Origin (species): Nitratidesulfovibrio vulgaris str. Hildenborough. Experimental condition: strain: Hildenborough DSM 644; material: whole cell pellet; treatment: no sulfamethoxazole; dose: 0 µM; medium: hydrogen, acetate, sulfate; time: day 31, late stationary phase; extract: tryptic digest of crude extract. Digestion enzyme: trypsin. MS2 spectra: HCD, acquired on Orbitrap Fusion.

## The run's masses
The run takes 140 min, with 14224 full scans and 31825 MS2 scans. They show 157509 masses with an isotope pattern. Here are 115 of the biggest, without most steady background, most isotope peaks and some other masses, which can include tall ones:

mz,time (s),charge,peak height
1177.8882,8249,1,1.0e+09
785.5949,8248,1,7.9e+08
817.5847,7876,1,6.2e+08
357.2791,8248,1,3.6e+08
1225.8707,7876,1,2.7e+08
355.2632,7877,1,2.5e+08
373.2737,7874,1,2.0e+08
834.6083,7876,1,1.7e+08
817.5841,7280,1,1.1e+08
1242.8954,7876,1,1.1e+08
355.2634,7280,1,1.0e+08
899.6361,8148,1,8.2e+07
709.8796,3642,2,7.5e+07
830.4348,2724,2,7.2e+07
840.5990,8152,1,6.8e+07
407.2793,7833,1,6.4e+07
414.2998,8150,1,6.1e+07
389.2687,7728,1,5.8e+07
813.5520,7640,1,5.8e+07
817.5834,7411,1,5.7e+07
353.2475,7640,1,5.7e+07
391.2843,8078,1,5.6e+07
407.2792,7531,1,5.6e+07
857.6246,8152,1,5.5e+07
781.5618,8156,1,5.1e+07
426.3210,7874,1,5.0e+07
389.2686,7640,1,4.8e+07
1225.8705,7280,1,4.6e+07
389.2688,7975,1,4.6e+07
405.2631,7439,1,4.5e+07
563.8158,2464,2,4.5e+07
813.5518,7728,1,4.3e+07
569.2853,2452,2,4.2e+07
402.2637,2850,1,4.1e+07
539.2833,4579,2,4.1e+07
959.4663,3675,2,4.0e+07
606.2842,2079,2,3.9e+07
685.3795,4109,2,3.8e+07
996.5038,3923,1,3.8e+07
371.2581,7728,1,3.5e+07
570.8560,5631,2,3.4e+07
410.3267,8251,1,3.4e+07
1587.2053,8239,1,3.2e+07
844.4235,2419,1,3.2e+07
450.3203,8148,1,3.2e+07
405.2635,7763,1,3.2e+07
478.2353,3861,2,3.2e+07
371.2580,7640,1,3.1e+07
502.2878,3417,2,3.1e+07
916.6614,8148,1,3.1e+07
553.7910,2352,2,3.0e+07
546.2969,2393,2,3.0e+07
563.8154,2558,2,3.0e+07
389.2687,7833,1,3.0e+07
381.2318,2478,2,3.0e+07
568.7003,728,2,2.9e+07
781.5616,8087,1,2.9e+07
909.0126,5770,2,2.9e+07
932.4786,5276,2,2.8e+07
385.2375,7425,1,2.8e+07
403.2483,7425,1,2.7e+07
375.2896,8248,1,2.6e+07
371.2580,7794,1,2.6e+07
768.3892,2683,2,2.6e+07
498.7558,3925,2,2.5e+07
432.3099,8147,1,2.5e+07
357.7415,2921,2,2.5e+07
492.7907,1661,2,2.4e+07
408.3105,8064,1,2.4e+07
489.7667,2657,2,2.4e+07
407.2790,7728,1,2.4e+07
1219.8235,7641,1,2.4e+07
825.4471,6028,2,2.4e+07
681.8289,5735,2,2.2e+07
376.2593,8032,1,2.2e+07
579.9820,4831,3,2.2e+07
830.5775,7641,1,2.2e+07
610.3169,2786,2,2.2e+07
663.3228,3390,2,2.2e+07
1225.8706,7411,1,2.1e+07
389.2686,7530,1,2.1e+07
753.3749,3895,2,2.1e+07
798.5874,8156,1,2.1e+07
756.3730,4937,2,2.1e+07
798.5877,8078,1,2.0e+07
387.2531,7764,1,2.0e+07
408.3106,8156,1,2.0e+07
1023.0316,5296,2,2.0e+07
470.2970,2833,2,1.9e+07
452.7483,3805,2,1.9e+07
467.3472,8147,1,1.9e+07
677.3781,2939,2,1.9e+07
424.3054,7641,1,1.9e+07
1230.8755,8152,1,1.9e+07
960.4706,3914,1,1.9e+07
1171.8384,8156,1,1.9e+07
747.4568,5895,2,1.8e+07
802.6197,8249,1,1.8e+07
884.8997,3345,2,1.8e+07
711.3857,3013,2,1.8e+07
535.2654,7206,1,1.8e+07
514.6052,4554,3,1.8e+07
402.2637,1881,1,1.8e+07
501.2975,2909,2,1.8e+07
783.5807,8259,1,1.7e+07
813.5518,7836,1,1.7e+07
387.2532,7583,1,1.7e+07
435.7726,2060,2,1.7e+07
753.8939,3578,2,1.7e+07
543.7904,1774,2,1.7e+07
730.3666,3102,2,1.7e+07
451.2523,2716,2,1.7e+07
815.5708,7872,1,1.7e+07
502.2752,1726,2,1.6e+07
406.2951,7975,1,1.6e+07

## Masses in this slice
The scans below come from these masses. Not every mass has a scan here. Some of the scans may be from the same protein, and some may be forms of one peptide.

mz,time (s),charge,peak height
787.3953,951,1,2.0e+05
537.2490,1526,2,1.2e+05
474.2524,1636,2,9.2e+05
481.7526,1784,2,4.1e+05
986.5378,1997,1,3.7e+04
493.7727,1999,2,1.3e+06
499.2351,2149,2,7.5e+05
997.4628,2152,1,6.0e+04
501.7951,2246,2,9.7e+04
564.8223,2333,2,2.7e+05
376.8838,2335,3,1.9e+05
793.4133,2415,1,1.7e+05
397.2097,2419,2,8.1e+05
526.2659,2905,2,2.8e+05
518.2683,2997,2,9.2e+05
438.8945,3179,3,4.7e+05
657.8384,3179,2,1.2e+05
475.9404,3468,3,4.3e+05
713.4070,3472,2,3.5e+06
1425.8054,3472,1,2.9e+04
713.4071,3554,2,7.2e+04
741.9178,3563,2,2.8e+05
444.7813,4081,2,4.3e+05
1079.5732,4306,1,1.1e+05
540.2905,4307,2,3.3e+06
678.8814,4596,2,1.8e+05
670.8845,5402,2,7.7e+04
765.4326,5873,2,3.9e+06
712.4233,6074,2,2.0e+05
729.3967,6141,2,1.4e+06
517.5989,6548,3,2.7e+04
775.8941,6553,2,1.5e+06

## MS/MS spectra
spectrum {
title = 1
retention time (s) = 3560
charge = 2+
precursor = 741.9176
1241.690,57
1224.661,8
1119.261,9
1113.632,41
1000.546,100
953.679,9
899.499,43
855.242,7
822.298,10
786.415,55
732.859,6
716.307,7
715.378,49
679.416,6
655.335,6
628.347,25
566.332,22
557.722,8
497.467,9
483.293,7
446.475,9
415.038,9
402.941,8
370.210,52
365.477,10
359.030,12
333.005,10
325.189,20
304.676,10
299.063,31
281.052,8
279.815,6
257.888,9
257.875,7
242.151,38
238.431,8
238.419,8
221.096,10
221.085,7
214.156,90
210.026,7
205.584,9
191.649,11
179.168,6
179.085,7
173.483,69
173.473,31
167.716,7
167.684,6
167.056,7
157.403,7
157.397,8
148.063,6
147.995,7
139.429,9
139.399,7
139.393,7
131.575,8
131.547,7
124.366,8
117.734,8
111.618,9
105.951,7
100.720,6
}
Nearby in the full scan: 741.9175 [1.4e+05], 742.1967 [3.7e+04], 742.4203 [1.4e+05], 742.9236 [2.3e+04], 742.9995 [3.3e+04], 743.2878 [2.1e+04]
Annotation: 628.347: y5; 715.378: y6 +S; 786.415: y7 +A; 899.499: y8 +I; 1000.546: y9 +T; 1113.632: y10 +I; 1241.690: y11 +Q; 242.151: b2 +[+57.0215]-AI; 370.210: b3 +Q; 483.293: b4 +I; 1224.661: y11-NH3; 566.332: b5-H2O; 679.416: b6-H2O; 214.156: a2
Top candidate: [+57.0215]-AIQITIASPENIR, 0.65; alternatively another sequence or form, 0.35

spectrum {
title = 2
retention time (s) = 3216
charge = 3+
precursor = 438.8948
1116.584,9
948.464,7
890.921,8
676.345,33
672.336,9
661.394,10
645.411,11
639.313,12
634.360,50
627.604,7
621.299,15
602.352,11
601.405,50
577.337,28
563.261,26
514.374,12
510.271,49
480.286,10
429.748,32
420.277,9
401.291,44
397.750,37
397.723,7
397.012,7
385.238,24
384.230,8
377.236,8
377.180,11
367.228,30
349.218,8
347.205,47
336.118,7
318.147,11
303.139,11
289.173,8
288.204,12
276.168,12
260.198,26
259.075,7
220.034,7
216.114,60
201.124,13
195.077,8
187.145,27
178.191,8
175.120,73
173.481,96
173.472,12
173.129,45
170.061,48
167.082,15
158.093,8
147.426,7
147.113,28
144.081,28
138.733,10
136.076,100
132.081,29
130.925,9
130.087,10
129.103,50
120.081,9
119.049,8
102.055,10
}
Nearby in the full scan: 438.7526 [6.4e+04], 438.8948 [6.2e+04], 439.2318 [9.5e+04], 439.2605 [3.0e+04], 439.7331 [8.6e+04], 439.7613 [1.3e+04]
Annotation: 175.120: y1 +R; 276.168: y2 +T; 347.205: y3 +A; 510.271: y4 +Y; 639.313: y5 +E; 158.093: y1-NH3; 621.299: y5-H2O; 102.055: immonium E; 136.076: immonium Y
Top candidate: LKDVGYEYATR, 0.99

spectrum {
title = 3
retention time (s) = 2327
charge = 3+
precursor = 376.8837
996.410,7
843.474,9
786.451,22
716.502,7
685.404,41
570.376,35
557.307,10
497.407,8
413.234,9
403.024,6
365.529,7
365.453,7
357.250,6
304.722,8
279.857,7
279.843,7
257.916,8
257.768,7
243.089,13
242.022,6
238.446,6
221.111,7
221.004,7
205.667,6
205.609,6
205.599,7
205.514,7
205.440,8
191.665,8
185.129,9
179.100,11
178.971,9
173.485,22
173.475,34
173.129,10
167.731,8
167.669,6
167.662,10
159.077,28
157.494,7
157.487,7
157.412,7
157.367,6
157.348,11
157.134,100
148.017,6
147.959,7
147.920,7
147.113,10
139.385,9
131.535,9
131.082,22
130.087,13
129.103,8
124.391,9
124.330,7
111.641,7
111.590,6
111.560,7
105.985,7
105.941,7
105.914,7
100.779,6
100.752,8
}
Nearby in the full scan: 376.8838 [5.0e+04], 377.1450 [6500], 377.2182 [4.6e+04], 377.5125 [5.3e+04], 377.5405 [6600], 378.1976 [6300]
Annotation: 147.113: y1 +K; 357.250: y3 +PL; 570.376: y5 +GR; 685.404: y6 +N[+0.9840]; 786.451: y7 +T; 843.474: y8 +G; 185.129: b2 +AI; 129.103: y1-H2O; 130.087: y1-NH3; 413.234: y8-H2O++; 157.134: a2
Top candidate: AITGTN[+0.9840]GRPLK, 0.99

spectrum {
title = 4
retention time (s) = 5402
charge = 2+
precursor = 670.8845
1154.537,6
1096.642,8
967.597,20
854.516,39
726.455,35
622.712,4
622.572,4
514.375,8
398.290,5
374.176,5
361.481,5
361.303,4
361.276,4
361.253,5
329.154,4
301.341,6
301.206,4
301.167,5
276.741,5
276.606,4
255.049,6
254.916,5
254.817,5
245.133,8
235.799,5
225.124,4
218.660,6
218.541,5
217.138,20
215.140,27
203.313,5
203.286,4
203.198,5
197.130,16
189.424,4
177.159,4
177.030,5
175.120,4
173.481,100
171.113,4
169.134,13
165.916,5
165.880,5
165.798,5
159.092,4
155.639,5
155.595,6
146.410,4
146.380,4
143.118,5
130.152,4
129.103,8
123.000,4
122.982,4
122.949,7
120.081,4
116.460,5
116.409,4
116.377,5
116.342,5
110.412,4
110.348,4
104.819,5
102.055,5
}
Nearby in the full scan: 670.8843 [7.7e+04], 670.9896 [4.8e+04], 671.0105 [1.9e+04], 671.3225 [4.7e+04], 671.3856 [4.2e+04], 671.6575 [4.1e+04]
Annotation: 175.120: y1 +R; 514.375: y4 +III; 726.455: y6 +PD; 854.516: y8 +GA; 967.597: y9 +L; 1096.642: y10 +E; 245.133: b2 +LM; 374.176: b3 +E; 217.138: a2; 102.055: immonium E
Top candidate: LMELGAPDIIIR, 0.99

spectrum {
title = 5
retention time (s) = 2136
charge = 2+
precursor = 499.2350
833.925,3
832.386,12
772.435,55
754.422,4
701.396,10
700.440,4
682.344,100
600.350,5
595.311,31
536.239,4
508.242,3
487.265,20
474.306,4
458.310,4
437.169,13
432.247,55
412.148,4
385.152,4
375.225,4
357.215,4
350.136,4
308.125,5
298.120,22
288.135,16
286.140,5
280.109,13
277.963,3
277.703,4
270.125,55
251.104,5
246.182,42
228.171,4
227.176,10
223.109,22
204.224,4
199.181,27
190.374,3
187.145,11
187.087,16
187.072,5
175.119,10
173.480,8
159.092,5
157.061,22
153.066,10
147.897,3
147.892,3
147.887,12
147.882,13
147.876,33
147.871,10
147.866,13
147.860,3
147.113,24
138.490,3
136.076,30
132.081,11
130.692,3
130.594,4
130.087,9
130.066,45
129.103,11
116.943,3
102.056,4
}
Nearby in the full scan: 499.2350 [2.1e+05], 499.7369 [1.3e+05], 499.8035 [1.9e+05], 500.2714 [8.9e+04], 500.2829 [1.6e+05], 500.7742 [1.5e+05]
Annotation: 147.113: y1 +K; 246.182: y2 +V; 375.225: y3 +E; 432.247: y4 +G; 595.311: y5 +Y; 682.344: y6 +S; 129.103: y1-H2O; 130.087: y1-NH3; 228.171: y2-H2O; 357.215: y3-H2O; 298.120: b2-H2O; 385.152: b3-H2O; 102.056: a1; 288.135: a2; 286.140: internal GEV; 308.125: internal SYG; 350.136: internal YGE; 437.169: internal SYGE; 136.076: immonium Y; 159.092: immonium W
Top candidate: EWSYGEVK, 0.99
Likely also present: IIATIGPASR, charge 2, m/z 499.80; its peaks: 175.119: y1; 227.176: b2; 487.265: y5; 600.350: y6; 701.396: y7; 772.435: y8

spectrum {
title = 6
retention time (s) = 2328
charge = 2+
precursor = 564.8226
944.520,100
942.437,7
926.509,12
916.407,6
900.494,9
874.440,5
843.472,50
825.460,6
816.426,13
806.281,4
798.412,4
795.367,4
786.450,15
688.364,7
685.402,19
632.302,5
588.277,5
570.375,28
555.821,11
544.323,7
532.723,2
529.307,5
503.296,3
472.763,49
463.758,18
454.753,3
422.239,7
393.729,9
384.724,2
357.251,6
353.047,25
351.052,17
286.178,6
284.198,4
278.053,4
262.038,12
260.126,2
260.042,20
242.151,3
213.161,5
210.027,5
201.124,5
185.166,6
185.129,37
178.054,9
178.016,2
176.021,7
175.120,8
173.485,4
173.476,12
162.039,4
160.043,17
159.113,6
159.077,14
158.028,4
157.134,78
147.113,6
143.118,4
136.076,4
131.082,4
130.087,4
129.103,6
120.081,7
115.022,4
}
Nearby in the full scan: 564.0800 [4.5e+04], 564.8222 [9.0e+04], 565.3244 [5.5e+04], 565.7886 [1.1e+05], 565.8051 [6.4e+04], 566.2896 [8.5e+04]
The same neutral mass as scan 3, in a different charge state and at about the same time. The peaks in common include scan 3's b2, y1, y3, y5, y6, y7 and y8.
Annotation: 147.113: y1 +K; 357.251: y3 +PL; 570.375: y5 +GR; 685.402: y6 +N[+0.9840]; 786.450: y7 +T; 393.729: y7++; 843.472: y8 +G; 422.239: y8++; 944.520: y9 +T; 472.763: y9++; 529.307: y10++ +I; 185.129: b2 +AI; 286.178: b3 +T; 129.103: y1-H2O; 130.087: y1-NH3; 384.724: y7-H2O++; 825.460: y8-H2O; 926.509: y9-H2O; 463.758: y9-H2O++; 157.134: a2; 555.821: precursor-H2O++; 131.082: internal TG-CO; 159.077: internal TG; 260.126: internal TGT
Top candidate: AITGTN[+0.9840]GRPLK, 0.99

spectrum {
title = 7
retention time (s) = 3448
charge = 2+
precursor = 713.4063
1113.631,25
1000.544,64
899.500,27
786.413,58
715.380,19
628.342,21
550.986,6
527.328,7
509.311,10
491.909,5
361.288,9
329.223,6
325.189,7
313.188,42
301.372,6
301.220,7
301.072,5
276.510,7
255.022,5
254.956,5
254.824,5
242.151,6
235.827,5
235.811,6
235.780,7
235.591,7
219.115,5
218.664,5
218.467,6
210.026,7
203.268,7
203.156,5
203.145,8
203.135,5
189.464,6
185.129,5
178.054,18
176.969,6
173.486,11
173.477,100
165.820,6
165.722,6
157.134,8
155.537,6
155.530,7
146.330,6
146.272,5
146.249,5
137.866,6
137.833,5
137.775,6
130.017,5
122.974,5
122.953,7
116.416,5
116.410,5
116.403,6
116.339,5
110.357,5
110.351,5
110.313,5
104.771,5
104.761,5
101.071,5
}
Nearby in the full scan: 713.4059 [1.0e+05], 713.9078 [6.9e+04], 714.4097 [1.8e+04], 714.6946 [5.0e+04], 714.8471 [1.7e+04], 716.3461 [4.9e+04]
Annotation: 628.342: y5; 715.380: y6 +S; 786.413: y7 +A; 899.500: y8 +I; 1000.544: y9 +T; 1113.631: y10 +I; 185.129: b2 +AI; 313.188: b3 +Q; 527.328: b5 +IT; 509.311: b5-H2O; 157.134: a2; 242.151: internal IQ; 101.071: immonium Q
Top candidate: AIQITIASPENIR, 0.99

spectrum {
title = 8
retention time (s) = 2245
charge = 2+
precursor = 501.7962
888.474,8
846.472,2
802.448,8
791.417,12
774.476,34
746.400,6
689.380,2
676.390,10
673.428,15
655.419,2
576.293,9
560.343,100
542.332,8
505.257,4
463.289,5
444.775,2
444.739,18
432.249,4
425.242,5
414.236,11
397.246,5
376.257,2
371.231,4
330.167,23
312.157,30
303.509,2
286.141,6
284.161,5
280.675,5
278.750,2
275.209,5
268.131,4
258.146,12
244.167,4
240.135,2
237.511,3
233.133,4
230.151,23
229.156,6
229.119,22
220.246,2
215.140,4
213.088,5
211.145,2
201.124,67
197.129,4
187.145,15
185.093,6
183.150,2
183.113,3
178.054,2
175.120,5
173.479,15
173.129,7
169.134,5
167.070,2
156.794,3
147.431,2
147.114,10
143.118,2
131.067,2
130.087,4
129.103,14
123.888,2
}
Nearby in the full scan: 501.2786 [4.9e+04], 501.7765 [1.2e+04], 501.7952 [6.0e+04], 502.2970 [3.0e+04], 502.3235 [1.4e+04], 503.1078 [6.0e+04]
Annotation: 147.114: y1 +K; 275.209: y2 +K; 376.257: y3 +T; 463.289: y4 +S; 560.343: y5 +P; 280.675: y5++; 673.428: y6 +I; 774.476: y7 +T; 229.119: b2 +DL; 330.167: b3 +T; 129.103: y1-H2O; 130.087: y1-NH3; 542.332: y5-H2O; 655.419: y6-H2O; 312.157: b3-H2O; 425.242: b4-H2O; 201.124: a2; 183.150: internal IP-CO; 185.093: internal PS; 187.145: internal LT-CO; 197.129: internal LT-H2O; 211.145: internal IP; 215.140: internal LT; 230.151: internal TK; 268.131: internal PST-H2O; 286.141: internal PST; 414.236: internal PSTK
Top candidate: DLTIPSTKK, 0.99

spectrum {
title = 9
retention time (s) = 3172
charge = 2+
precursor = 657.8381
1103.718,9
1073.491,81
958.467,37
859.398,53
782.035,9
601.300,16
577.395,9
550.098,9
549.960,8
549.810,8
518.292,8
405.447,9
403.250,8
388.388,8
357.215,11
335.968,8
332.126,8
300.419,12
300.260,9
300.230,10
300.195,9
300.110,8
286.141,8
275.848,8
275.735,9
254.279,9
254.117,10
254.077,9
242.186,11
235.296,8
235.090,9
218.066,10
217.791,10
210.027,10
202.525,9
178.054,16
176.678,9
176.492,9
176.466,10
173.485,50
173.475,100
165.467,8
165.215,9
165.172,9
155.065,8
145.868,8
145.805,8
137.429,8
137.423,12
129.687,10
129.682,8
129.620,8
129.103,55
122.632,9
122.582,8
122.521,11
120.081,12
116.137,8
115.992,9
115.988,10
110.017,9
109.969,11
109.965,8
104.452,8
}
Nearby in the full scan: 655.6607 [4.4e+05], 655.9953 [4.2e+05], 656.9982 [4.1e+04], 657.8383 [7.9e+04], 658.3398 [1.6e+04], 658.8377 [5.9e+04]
Annotation: 859.398: y7; 958.467: y8 +V; 1073.491: y9 +D; 601.300: y10++ +K; 242.186: b2 +LK; 357.215: b3 +D
Top candidate: LKDVGYEYATR, 0.90

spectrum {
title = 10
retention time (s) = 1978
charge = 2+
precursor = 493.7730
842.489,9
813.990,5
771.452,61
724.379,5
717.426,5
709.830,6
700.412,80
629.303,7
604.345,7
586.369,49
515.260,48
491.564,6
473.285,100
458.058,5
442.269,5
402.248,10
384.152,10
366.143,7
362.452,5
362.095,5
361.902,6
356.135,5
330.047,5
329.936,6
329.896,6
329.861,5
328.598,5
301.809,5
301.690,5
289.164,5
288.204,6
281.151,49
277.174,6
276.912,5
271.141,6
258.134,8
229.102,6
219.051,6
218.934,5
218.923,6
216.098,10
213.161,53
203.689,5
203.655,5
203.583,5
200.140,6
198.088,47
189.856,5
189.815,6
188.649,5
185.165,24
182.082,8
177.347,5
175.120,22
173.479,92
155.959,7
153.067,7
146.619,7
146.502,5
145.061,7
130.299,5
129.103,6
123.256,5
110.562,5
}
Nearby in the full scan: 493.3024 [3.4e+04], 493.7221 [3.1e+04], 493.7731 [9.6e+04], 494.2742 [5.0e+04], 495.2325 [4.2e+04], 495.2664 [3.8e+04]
Annotation: 175.120: y1 +R; 288.204: y2 +I; 402.248: y3 +N; 473.285: y4 +A; 586.369: y5 +I; 700.412: y6 +N; 771.452: y7 +A; 842.489: y8 +A; 145.061: b2 +GS; 216.098: b3 +A; 198.088: b3-H2O; 384.152: b5-NH3
Top candidate: GSAANIANIR, 0.99

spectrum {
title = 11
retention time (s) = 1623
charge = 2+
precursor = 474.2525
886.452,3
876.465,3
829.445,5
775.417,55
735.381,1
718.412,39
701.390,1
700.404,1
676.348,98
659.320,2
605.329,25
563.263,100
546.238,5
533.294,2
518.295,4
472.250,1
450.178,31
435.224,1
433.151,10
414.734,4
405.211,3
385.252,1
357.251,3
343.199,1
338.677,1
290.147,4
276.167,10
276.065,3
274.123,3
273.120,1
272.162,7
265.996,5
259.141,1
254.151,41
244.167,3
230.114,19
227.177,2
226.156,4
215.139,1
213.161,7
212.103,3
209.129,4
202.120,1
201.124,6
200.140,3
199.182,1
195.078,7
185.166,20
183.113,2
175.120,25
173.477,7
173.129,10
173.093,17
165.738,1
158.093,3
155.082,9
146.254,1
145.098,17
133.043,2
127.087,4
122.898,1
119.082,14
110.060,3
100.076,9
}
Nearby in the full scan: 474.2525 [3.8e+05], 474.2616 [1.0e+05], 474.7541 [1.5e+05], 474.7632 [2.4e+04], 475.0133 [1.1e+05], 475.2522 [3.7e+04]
Annotation: 175.120: y1 +R; 290.147: y2 +D; 450.178: y3 +C[+57.0215]; 563.263: y4 +L; 676.348: y5 +I; 338.677: y5++; 775.417: y6 +V; 876.465: y7 +T; 173.093: b2 +AT; 272.162: b3 +V; 158.093: y1-NH3; 273.120: y2-NH3; 433.151: y3-NH3; 546.238: y4-NH3; 659.320: y5-NH3; 155.082: b2-H2O; 254.151: b3-H2O; 145.098: a2; 244.167: a3; 173.129: internal TV-CO; 183.113: internal TV-H2O; 185.166: internal VI-CO; 199.182: internal IL-CO; 201.124: internal TV; 213.161: internal VI; 227.177: internal IL; 274.123: internal LC[+57.0215]; 276.065: internal C[+57.0215]D; 133.043: immonium C(cam)
Top candidate: ATVILC[+57.0215]DR, 0.99

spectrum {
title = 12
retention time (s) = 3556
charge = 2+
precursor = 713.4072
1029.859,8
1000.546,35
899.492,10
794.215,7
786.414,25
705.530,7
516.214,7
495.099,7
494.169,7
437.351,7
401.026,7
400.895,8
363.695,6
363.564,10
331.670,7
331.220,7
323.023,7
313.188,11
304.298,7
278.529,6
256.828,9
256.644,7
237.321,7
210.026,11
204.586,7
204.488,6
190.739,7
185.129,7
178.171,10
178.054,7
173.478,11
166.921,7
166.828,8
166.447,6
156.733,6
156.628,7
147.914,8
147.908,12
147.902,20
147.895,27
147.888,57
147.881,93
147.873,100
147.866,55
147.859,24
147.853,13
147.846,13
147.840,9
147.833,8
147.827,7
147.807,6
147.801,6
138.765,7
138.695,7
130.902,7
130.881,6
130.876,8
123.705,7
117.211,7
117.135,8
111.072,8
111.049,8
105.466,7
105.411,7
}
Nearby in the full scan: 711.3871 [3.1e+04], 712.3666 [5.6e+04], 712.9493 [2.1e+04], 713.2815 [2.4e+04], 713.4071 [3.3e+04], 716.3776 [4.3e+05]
Same precursor as scan 7, but 2 min later. Recurring here: scan 7's b2, b3, y7, y8 and y9.
Annotation: 786.414: y7; 899.492: y8 +I; 1000.546: y9 +T; 185.129: b2 +AI; 313.188: b3 +Q
Top candidate: AIQITIASPENIR, 0.90

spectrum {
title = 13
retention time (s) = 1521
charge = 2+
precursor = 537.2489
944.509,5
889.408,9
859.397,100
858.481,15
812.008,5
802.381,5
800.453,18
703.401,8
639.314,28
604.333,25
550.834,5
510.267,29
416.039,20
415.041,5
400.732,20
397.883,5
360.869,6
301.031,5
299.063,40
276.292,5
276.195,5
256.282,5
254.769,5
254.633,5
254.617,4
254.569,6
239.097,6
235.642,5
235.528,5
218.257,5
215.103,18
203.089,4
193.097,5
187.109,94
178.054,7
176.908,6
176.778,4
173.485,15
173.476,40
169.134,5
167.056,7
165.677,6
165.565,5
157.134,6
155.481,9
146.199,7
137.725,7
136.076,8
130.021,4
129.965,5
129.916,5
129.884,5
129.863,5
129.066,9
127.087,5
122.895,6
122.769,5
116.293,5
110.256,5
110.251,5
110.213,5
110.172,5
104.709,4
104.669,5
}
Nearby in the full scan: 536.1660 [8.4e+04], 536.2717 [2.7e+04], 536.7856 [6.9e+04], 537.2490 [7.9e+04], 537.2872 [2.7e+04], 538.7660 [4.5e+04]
Annotation: 510.267: y4; 639.314: y5 +E; 802.381: y6 +Y; 859.397: y7 +G; 215.103: b2 +DV; 187.109: a2; 136.076: immonium Y
Top candidate: DVGYEYATR, 0.99
Likely also present: GASGPVSEVAAK, charge 2, m/z 536.79; its peaks: 129.066: b2; 604.333: y6; 703.401: y7; 800.453: y8; 944.509: y10

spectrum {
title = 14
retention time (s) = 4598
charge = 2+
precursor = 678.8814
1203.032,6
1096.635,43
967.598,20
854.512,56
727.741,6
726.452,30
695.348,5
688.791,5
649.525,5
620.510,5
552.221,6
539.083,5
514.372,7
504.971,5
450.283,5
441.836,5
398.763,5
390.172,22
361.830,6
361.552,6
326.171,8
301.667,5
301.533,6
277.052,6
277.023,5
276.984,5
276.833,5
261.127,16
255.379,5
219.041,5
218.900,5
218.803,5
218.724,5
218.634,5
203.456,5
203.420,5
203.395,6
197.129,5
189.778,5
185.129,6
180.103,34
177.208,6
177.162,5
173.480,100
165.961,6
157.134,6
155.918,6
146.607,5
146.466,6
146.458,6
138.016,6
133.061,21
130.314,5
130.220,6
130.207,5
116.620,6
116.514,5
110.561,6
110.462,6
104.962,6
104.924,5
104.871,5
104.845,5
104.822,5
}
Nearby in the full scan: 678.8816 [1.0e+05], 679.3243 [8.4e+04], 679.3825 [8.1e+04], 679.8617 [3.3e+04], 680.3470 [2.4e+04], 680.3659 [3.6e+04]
Compared with scan 4, this peptide measures about 15.99 Da heavier. Shared peaks include that scan's y4, y6, y8, y9 and y10. Shifted by that mass: that scan's b2 to 261.127, b3 to 390.172.
Annotation: 514.372: y4; 726.452: y6 +PD; 854.512: y8 +GA; 967.598: y9 +L; 1096.635: y10 +E; 261.127: b2 +LM[+15.9949]; 390.172: b3 +E; 197.129: b2-CH4SO; 326.171: b3-CH4SO
Top candidate: LM[+15.9949]ELGAPDIIIR, 0.90

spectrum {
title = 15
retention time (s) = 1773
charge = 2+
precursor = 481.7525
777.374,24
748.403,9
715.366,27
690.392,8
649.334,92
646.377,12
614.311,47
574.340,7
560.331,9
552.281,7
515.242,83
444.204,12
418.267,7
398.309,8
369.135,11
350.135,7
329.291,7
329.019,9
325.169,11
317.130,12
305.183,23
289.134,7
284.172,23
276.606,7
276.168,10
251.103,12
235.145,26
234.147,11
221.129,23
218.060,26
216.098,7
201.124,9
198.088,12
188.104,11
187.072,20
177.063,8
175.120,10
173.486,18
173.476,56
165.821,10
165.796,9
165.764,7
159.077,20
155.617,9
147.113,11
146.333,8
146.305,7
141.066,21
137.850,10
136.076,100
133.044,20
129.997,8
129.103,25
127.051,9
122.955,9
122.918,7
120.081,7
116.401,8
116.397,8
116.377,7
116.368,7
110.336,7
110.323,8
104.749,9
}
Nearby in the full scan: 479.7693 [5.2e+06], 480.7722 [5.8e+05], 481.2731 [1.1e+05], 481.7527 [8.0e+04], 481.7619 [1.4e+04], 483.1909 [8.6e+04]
Annotation: 147.113: y1 +K; 234.147: y2 +S; 305.183: y3 +A; 418.267: y4 +I; 646.377: y6 +EV; 218.060: b2 +C[+57.0215]G; 317.130: b3 +V; 129.103: y1-H2O; 201.124: y4-NH3++; 133.044: a1; 289.134: a3
Top candidate: C[+57.0215]GVEVIASK, 0.90
Likely also present: ADYVAC[+57.0215]HK, charge 2, m/z 482.22; its peaks: 187.072: b2; 284.172: y2; 350.135: b3; 444.204: y3; 515.242: y4; 614.311: y5; 777.374: y6

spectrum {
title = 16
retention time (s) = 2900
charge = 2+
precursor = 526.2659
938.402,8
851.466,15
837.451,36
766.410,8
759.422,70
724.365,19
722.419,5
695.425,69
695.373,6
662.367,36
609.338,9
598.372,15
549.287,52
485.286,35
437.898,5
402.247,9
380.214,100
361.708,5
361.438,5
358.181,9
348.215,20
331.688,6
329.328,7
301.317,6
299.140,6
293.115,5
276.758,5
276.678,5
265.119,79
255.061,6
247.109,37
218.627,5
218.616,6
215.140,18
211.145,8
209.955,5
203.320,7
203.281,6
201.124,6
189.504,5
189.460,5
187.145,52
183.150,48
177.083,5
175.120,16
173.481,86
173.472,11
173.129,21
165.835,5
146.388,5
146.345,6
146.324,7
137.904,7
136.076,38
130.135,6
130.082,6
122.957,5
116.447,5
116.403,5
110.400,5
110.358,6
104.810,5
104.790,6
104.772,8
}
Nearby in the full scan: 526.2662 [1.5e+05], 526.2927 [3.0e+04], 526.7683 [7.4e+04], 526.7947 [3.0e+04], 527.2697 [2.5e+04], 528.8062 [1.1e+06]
Annotation: 175.120: y1 +R; 402.247: y3 +LN; 549.287: y4 +M[+15.9949]; 662.367: y5 +I; 331.688: y5++; 759.422: y6 +P; 380.214: y6++; 293.115: b2 +EY; 485.286: y4-CH4SO; 598.372: y5-CH4SO; 695.425: y6-CH4SO; 348.215: y6-CH4SO++; 265.119: a2; 358.181: internal PIM[+15.9949]; 136.076: immonium Y
Top candidate: EYPIM[+15.9949]LNR, 0.99

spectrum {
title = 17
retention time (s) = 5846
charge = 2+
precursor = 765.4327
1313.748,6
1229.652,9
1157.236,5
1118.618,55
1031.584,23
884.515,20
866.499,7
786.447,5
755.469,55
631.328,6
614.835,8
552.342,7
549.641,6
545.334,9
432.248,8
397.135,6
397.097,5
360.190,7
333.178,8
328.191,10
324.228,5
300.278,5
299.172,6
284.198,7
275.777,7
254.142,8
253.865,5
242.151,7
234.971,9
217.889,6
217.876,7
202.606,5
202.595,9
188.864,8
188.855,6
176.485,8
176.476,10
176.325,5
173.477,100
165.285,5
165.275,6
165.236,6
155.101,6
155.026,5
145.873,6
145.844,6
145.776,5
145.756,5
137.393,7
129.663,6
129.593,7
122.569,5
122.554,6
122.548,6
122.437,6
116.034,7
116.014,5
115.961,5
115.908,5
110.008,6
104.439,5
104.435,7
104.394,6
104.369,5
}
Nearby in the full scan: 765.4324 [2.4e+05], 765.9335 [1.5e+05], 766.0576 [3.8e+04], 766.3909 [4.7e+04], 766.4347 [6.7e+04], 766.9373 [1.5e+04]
Annotation: 333.178: y3 +EGK; 432.248: y4 +V; 545.334: y5 +L; 755.469: y7 +PL; 884.515: y8 +E; 1031.584: y9 +F; 1118.618: y10 +S; 284.198: b3 +LGI; 866.499: y8-H2O; 1229.652: y11-NH3; 614.835: y11-H2O++; 299.172: internal GIQ; 324.228: internal PLL; 552.342: internal PLLVE
Top candidate: LGIQSFEPLLVEGK, 0.99

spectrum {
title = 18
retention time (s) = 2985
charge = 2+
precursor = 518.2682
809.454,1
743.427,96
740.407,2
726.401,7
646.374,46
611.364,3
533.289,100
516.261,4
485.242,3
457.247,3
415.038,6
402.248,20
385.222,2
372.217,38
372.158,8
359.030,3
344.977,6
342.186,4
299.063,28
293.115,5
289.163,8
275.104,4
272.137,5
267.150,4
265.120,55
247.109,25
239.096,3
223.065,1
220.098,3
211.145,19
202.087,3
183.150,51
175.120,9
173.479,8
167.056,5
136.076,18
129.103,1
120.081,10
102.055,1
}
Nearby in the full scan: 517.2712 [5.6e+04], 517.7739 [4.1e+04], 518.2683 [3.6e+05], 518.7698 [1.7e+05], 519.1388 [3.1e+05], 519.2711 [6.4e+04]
Relative to scan 16, this peptide measures about 16.00 Da lighter. Recurring here: scan 16's b2, y1 and y3. Shifted by that mass, divided by the ion's charge: scan 16's y4 to 533.289, y5 to 646.374, y6 to 743.427, y6++ to 372.217.
Annotation: 175.120: y1 +R; 289.163: y2 +N; 402.248: y3 +L; 533.289: y4 +M; 267.150: y4++; 646.374: y5 +I; 743.427: y6 +P; 372.217: y6++; 293.115: b2 +EY; 272.137: y2-NH3; 385.222: y3-NH3; 516.261: y4-NH3; 726.401: y6-NH3; 275.104: b2-H2O; 372.158: b3-H2O; 485.242: b4-H2O; 102.055: a1; 265.120: a2; 183.150: internal PI-CO; 211.145: internal PI; 342.186: internal PIM; 136.076: immonium Y
Top candidate: EYPIMLNR, 0.99

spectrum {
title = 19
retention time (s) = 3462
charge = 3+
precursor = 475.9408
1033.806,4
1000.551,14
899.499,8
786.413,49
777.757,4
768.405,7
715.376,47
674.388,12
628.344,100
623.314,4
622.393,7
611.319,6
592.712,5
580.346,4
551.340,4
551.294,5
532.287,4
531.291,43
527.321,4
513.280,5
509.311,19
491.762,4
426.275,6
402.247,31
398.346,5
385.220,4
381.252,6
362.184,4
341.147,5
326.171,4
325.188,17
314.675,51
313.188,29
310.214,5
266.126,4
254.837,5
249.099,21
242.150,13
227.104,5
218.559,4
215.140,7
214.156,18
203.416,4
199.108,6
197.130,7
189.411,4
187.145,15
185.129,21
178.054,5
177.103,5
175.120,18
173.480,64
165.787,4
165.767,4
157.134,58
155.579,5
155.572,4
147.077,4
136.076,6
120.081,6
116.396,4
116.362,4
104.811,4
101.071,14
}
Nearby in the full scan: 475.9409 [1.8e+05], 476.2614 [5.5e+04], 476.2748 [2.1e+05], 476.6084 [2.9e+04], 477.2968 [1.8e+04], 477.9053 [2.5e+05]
The same neutral mass as scan 12, in a different charge state, but 2 min earlier. Shared peaks include that scan's b2, b3, y7, y8 and y9.
Annotation: 175.120: y1 +R; 402.247: y3 +NI; 531.291: y4 +E; 628.344: y5 +P; 314.675: y5++; 715.376: y6 +S; 786.413: y7 +A; 899.499: y8 +I; 1000.551: y9 +T; 185.129: b2 +AI; 313.188: b3 +Q; 426.275: b4 +I; 527.321: b5 +T; 385.220: y3-NH3; 513.280: y4-H2O; 611.319: y5-NH3; 768.405: y7-H2O; 509.311: b5-H2O; 622.393: b6-H2O; 157.134: a2; 187.145: internal IT-CO; 197.130: internal IT-H2O; 199.108: internal PE-CO; 214.156: internal IQ-CO; 215.140: internal IT; 227.104: internal PE; 242.150: internal IQ; 341.147: internal PEN; 101.071: immonium Q
Top candidate: AIQITIASPENIR, 0.99

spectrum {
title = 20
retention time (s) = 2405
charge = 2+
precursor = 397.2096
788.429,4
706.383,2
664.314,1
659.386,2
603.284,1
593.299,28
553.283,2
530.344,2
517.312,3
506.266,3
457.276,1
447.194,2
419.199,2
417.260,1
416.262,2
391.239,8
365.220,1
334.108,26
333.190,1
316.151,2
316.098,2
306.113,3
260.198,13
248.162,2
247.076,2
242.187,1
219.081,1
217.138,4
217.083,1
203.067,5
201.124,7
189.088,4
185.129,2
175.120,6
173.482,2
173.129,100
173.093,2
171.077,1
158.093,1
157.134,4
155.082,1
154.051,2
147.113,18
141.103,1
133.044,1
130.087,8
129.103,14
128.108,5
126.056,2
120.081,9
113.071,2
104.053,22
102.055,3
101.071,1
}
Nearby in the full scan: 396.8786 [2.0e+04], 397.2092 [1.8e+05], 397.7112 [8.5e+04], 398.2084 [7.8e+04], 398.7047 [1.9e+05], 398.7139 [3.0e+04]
Annotation: 147.113: y1 +K; 260.198: y2 +I; 391.239: y3 +M; 506.266: y4 +D; 593.299: y5 +S; 706.383: y6 +L; 201.124: b2 +SL; 129.103: y1-H2O; 130.087: y1-NH3; 242.187: y2-H2O; 173.129: a2; 203.067: internal SD; 219.081: internal DM-CO; 247.076: internal DM; 316.098: internal SDM-H2O; 316.151: internal LSD; 334.108: internal SDM; 447.194: internal LSDM; 104.053: immonium M
Top candidate: SLSDMIK, 0.99

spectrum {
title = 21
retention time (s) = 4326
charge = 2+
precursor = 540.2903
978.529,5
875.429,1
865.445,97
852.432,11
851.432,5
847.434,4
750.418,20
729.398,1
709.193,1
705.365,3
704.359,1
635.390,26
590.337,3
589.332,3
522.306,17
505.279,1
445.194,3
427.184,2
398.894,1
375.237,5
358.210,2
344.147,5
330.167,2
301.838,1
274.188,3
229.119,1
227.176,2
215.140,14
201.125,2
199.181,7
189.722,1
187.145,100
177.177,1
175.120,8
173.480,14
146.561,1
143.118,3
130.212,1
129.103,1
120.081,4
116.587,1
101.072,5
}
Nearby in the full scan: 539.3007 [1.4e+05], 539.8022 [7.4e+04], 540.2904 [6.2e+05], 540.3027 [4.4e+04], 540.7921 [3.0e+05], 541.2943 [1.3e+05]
Annotation: 175.120: y1 +R; 274.188: y2 +V; 375.237: y3 +T; 522.306: y4 +F; 635.390: y5 +L; 750.418: y6 +D; 865.445: y7 +D; 978.529: y8 +L; 215.140: b2 +TL; 330.167: b3 +D; 445.194: b4 +D; 358.210: y3-NH3; 505.279: y4-NH3; 847.434: y7-H2O; 427.184: b4-H2O; 187.145: a2; 201.125: internal TV; 229.119: internal LD; 344.147: internal LDD; 120.081: immonium F
Top candidate: TLDDLFTVR, 0.99

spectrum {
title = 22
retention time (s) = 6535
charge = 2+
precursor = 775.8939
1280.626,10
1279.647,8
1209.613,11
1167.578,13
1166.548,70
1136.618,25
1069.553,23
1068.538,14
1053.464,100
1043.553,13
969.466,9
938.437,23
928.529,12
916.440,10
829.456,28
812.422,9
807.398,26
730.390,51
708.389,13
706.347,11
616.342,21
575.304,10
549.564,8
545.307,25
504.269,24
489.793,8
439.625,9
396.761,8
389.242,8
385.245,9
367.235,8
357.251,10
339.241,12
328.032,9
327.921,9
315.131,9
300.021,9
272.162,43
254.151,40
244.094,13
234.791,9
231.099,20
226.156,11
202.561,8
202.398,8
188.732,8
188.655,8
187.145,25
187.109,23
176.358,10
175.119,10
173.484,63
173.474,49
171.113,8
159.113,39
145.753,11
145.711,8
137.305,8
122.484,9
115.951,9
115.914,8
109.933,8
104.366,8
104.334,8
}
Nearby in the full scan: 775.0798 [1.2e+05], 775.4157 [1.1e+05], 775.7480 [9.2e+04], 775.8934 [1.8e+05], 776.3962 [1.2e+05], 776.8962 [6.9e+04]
Annotation: 389.242: y3 +LEK; 504.269: y4 +D; 575.304: y5 +A; 706.347: y6 +M; 807.398: y7 +T; 938.437: y8 +M; 1053.464: y9 +D; 1166.548: y10 +L; 171.113: b2 +IG; 272.162: b3 +T; 385.245: b4 +L; 254.151: b3-H2O; 367.235: b4-H2O; 357.251: a4
Top candidate: IGTLLDMTMADLEK, 0.99

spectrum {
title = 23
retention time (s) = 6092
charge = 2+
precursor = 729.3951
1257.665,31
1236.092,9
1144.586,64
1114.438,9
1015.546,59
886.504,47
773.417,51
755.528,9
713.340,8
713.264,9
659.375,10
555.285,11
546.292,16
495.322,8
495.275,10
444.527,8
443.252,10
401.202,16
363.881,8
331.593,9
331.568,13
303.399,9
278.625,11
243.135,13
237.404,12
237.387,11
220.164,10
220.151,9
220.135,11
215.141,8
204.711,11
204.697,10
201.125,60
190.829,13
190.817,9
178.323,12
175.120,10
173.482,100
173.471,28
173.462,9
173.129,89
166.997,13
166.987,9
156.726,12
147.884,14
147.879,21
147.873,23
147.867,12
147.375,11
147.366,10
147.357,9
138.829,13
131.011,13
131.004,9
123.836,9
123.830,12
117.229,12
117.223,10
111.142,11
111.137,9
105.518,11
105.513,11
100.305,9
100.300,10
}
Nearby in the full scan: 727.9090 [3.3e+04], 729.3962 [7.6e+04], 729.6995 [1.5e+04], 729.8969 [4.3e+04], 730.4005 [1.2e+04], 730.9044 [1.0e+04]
Annotation: 175.120: y1 +R; 546.292: y4 +EEL; 659.375: y5 +L; 773.417: y6 +N; 886.504: y7 +L; 1015.546: y8 +E; 1144.586: y9 +E; 1257.665: y10 +L; 201.125: b2 +SL; 443.252: b4 +LE; 173.129: a2
Top candidate: SLLEELNLEELR, 0.99

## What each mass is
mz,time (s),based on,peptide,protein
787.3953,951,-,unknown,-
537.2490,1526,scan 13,DVGYEYATR,rpoC
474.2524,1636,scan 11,ATVILC[+57.0215]DR,rpoC
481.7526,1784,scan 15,C[+57.0215]GVEVIASK,rpoC
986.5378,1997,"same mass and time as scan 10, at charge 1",GSAANIANIR,rpoC
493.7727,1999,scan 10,GSAANIANIR,rpoC
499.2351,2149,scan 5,EWSYGEVK,rpoC
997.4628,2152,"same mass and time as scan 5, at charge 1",EWSYGEVK,rpoC
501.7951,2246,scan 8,DLTIPSTKK,rpoC
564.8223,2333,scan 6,AITGTN[+0.9840]GRPLK,rpoC
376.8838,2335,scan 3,AITGTN[+0.9840]GRPLK,rpoC
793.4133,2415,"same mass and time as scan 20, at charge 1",SLSDMIK,rpoC
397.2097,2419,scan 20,SLSDMIK,rpoC
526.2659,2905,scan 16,EYPIM[+15.9949]LNR,rpoC
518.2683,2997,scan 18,EYPIMLNR,rpoC
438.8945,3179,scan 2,LKDVGYEYATR,rpoC
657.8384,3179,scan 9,LKDVGYEYATR,rpoC
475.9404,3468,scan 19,AIQITIASPENIR,rpoC
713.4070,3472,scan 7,AIQITIASPENIR,rpoC
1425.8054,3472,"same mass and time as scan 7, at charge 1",AIQITIASPENIR,rpoC
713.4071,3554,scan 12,AIQITIASPENIR,rpoC
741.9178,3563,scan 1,[+57.0215]-AIQITIASPENIR (uncertain),"rpoC, if the peptide is right"
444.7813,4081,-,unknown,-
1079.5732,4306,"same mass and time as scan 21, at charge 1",TLDDLFTVR,rpoC
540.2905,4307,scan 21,TLDDLFTVR,rpoC
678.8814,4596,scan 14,LM[+15.9949]ELGAPDIIIR,rpoC
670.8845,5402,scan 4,LMELGAPDIIIR,rpoC
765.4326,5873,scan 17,LGIQSFEPLLVEGK,rpoC
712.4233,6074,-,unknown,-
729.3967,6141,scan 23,SLLEELNLEELR,rpoC
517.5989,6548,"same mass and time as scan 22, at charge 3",IGTLLDMTMADLEK,rpoC
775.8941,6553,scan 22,IGTLLDMTMADLEK,rpoC

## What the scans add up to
- Scans 2, 3, 4, 5, 6, 7, 8, 9, 10, 11, 12, 13, 14, 15, 16, 17, 18, 19, 20, 21, 22 and 23: 16 peptides of DNA-directed RNA polymerase subunit beta' (rpoC, Q727C6). These scans cover residues 2-20, 24-44, 93-101, 129-142, 193-204, 288-299, 321-338, 424-431, 438-451, 610-628 and 637-645 of its 1385 residues. Scan 1 may belong here too.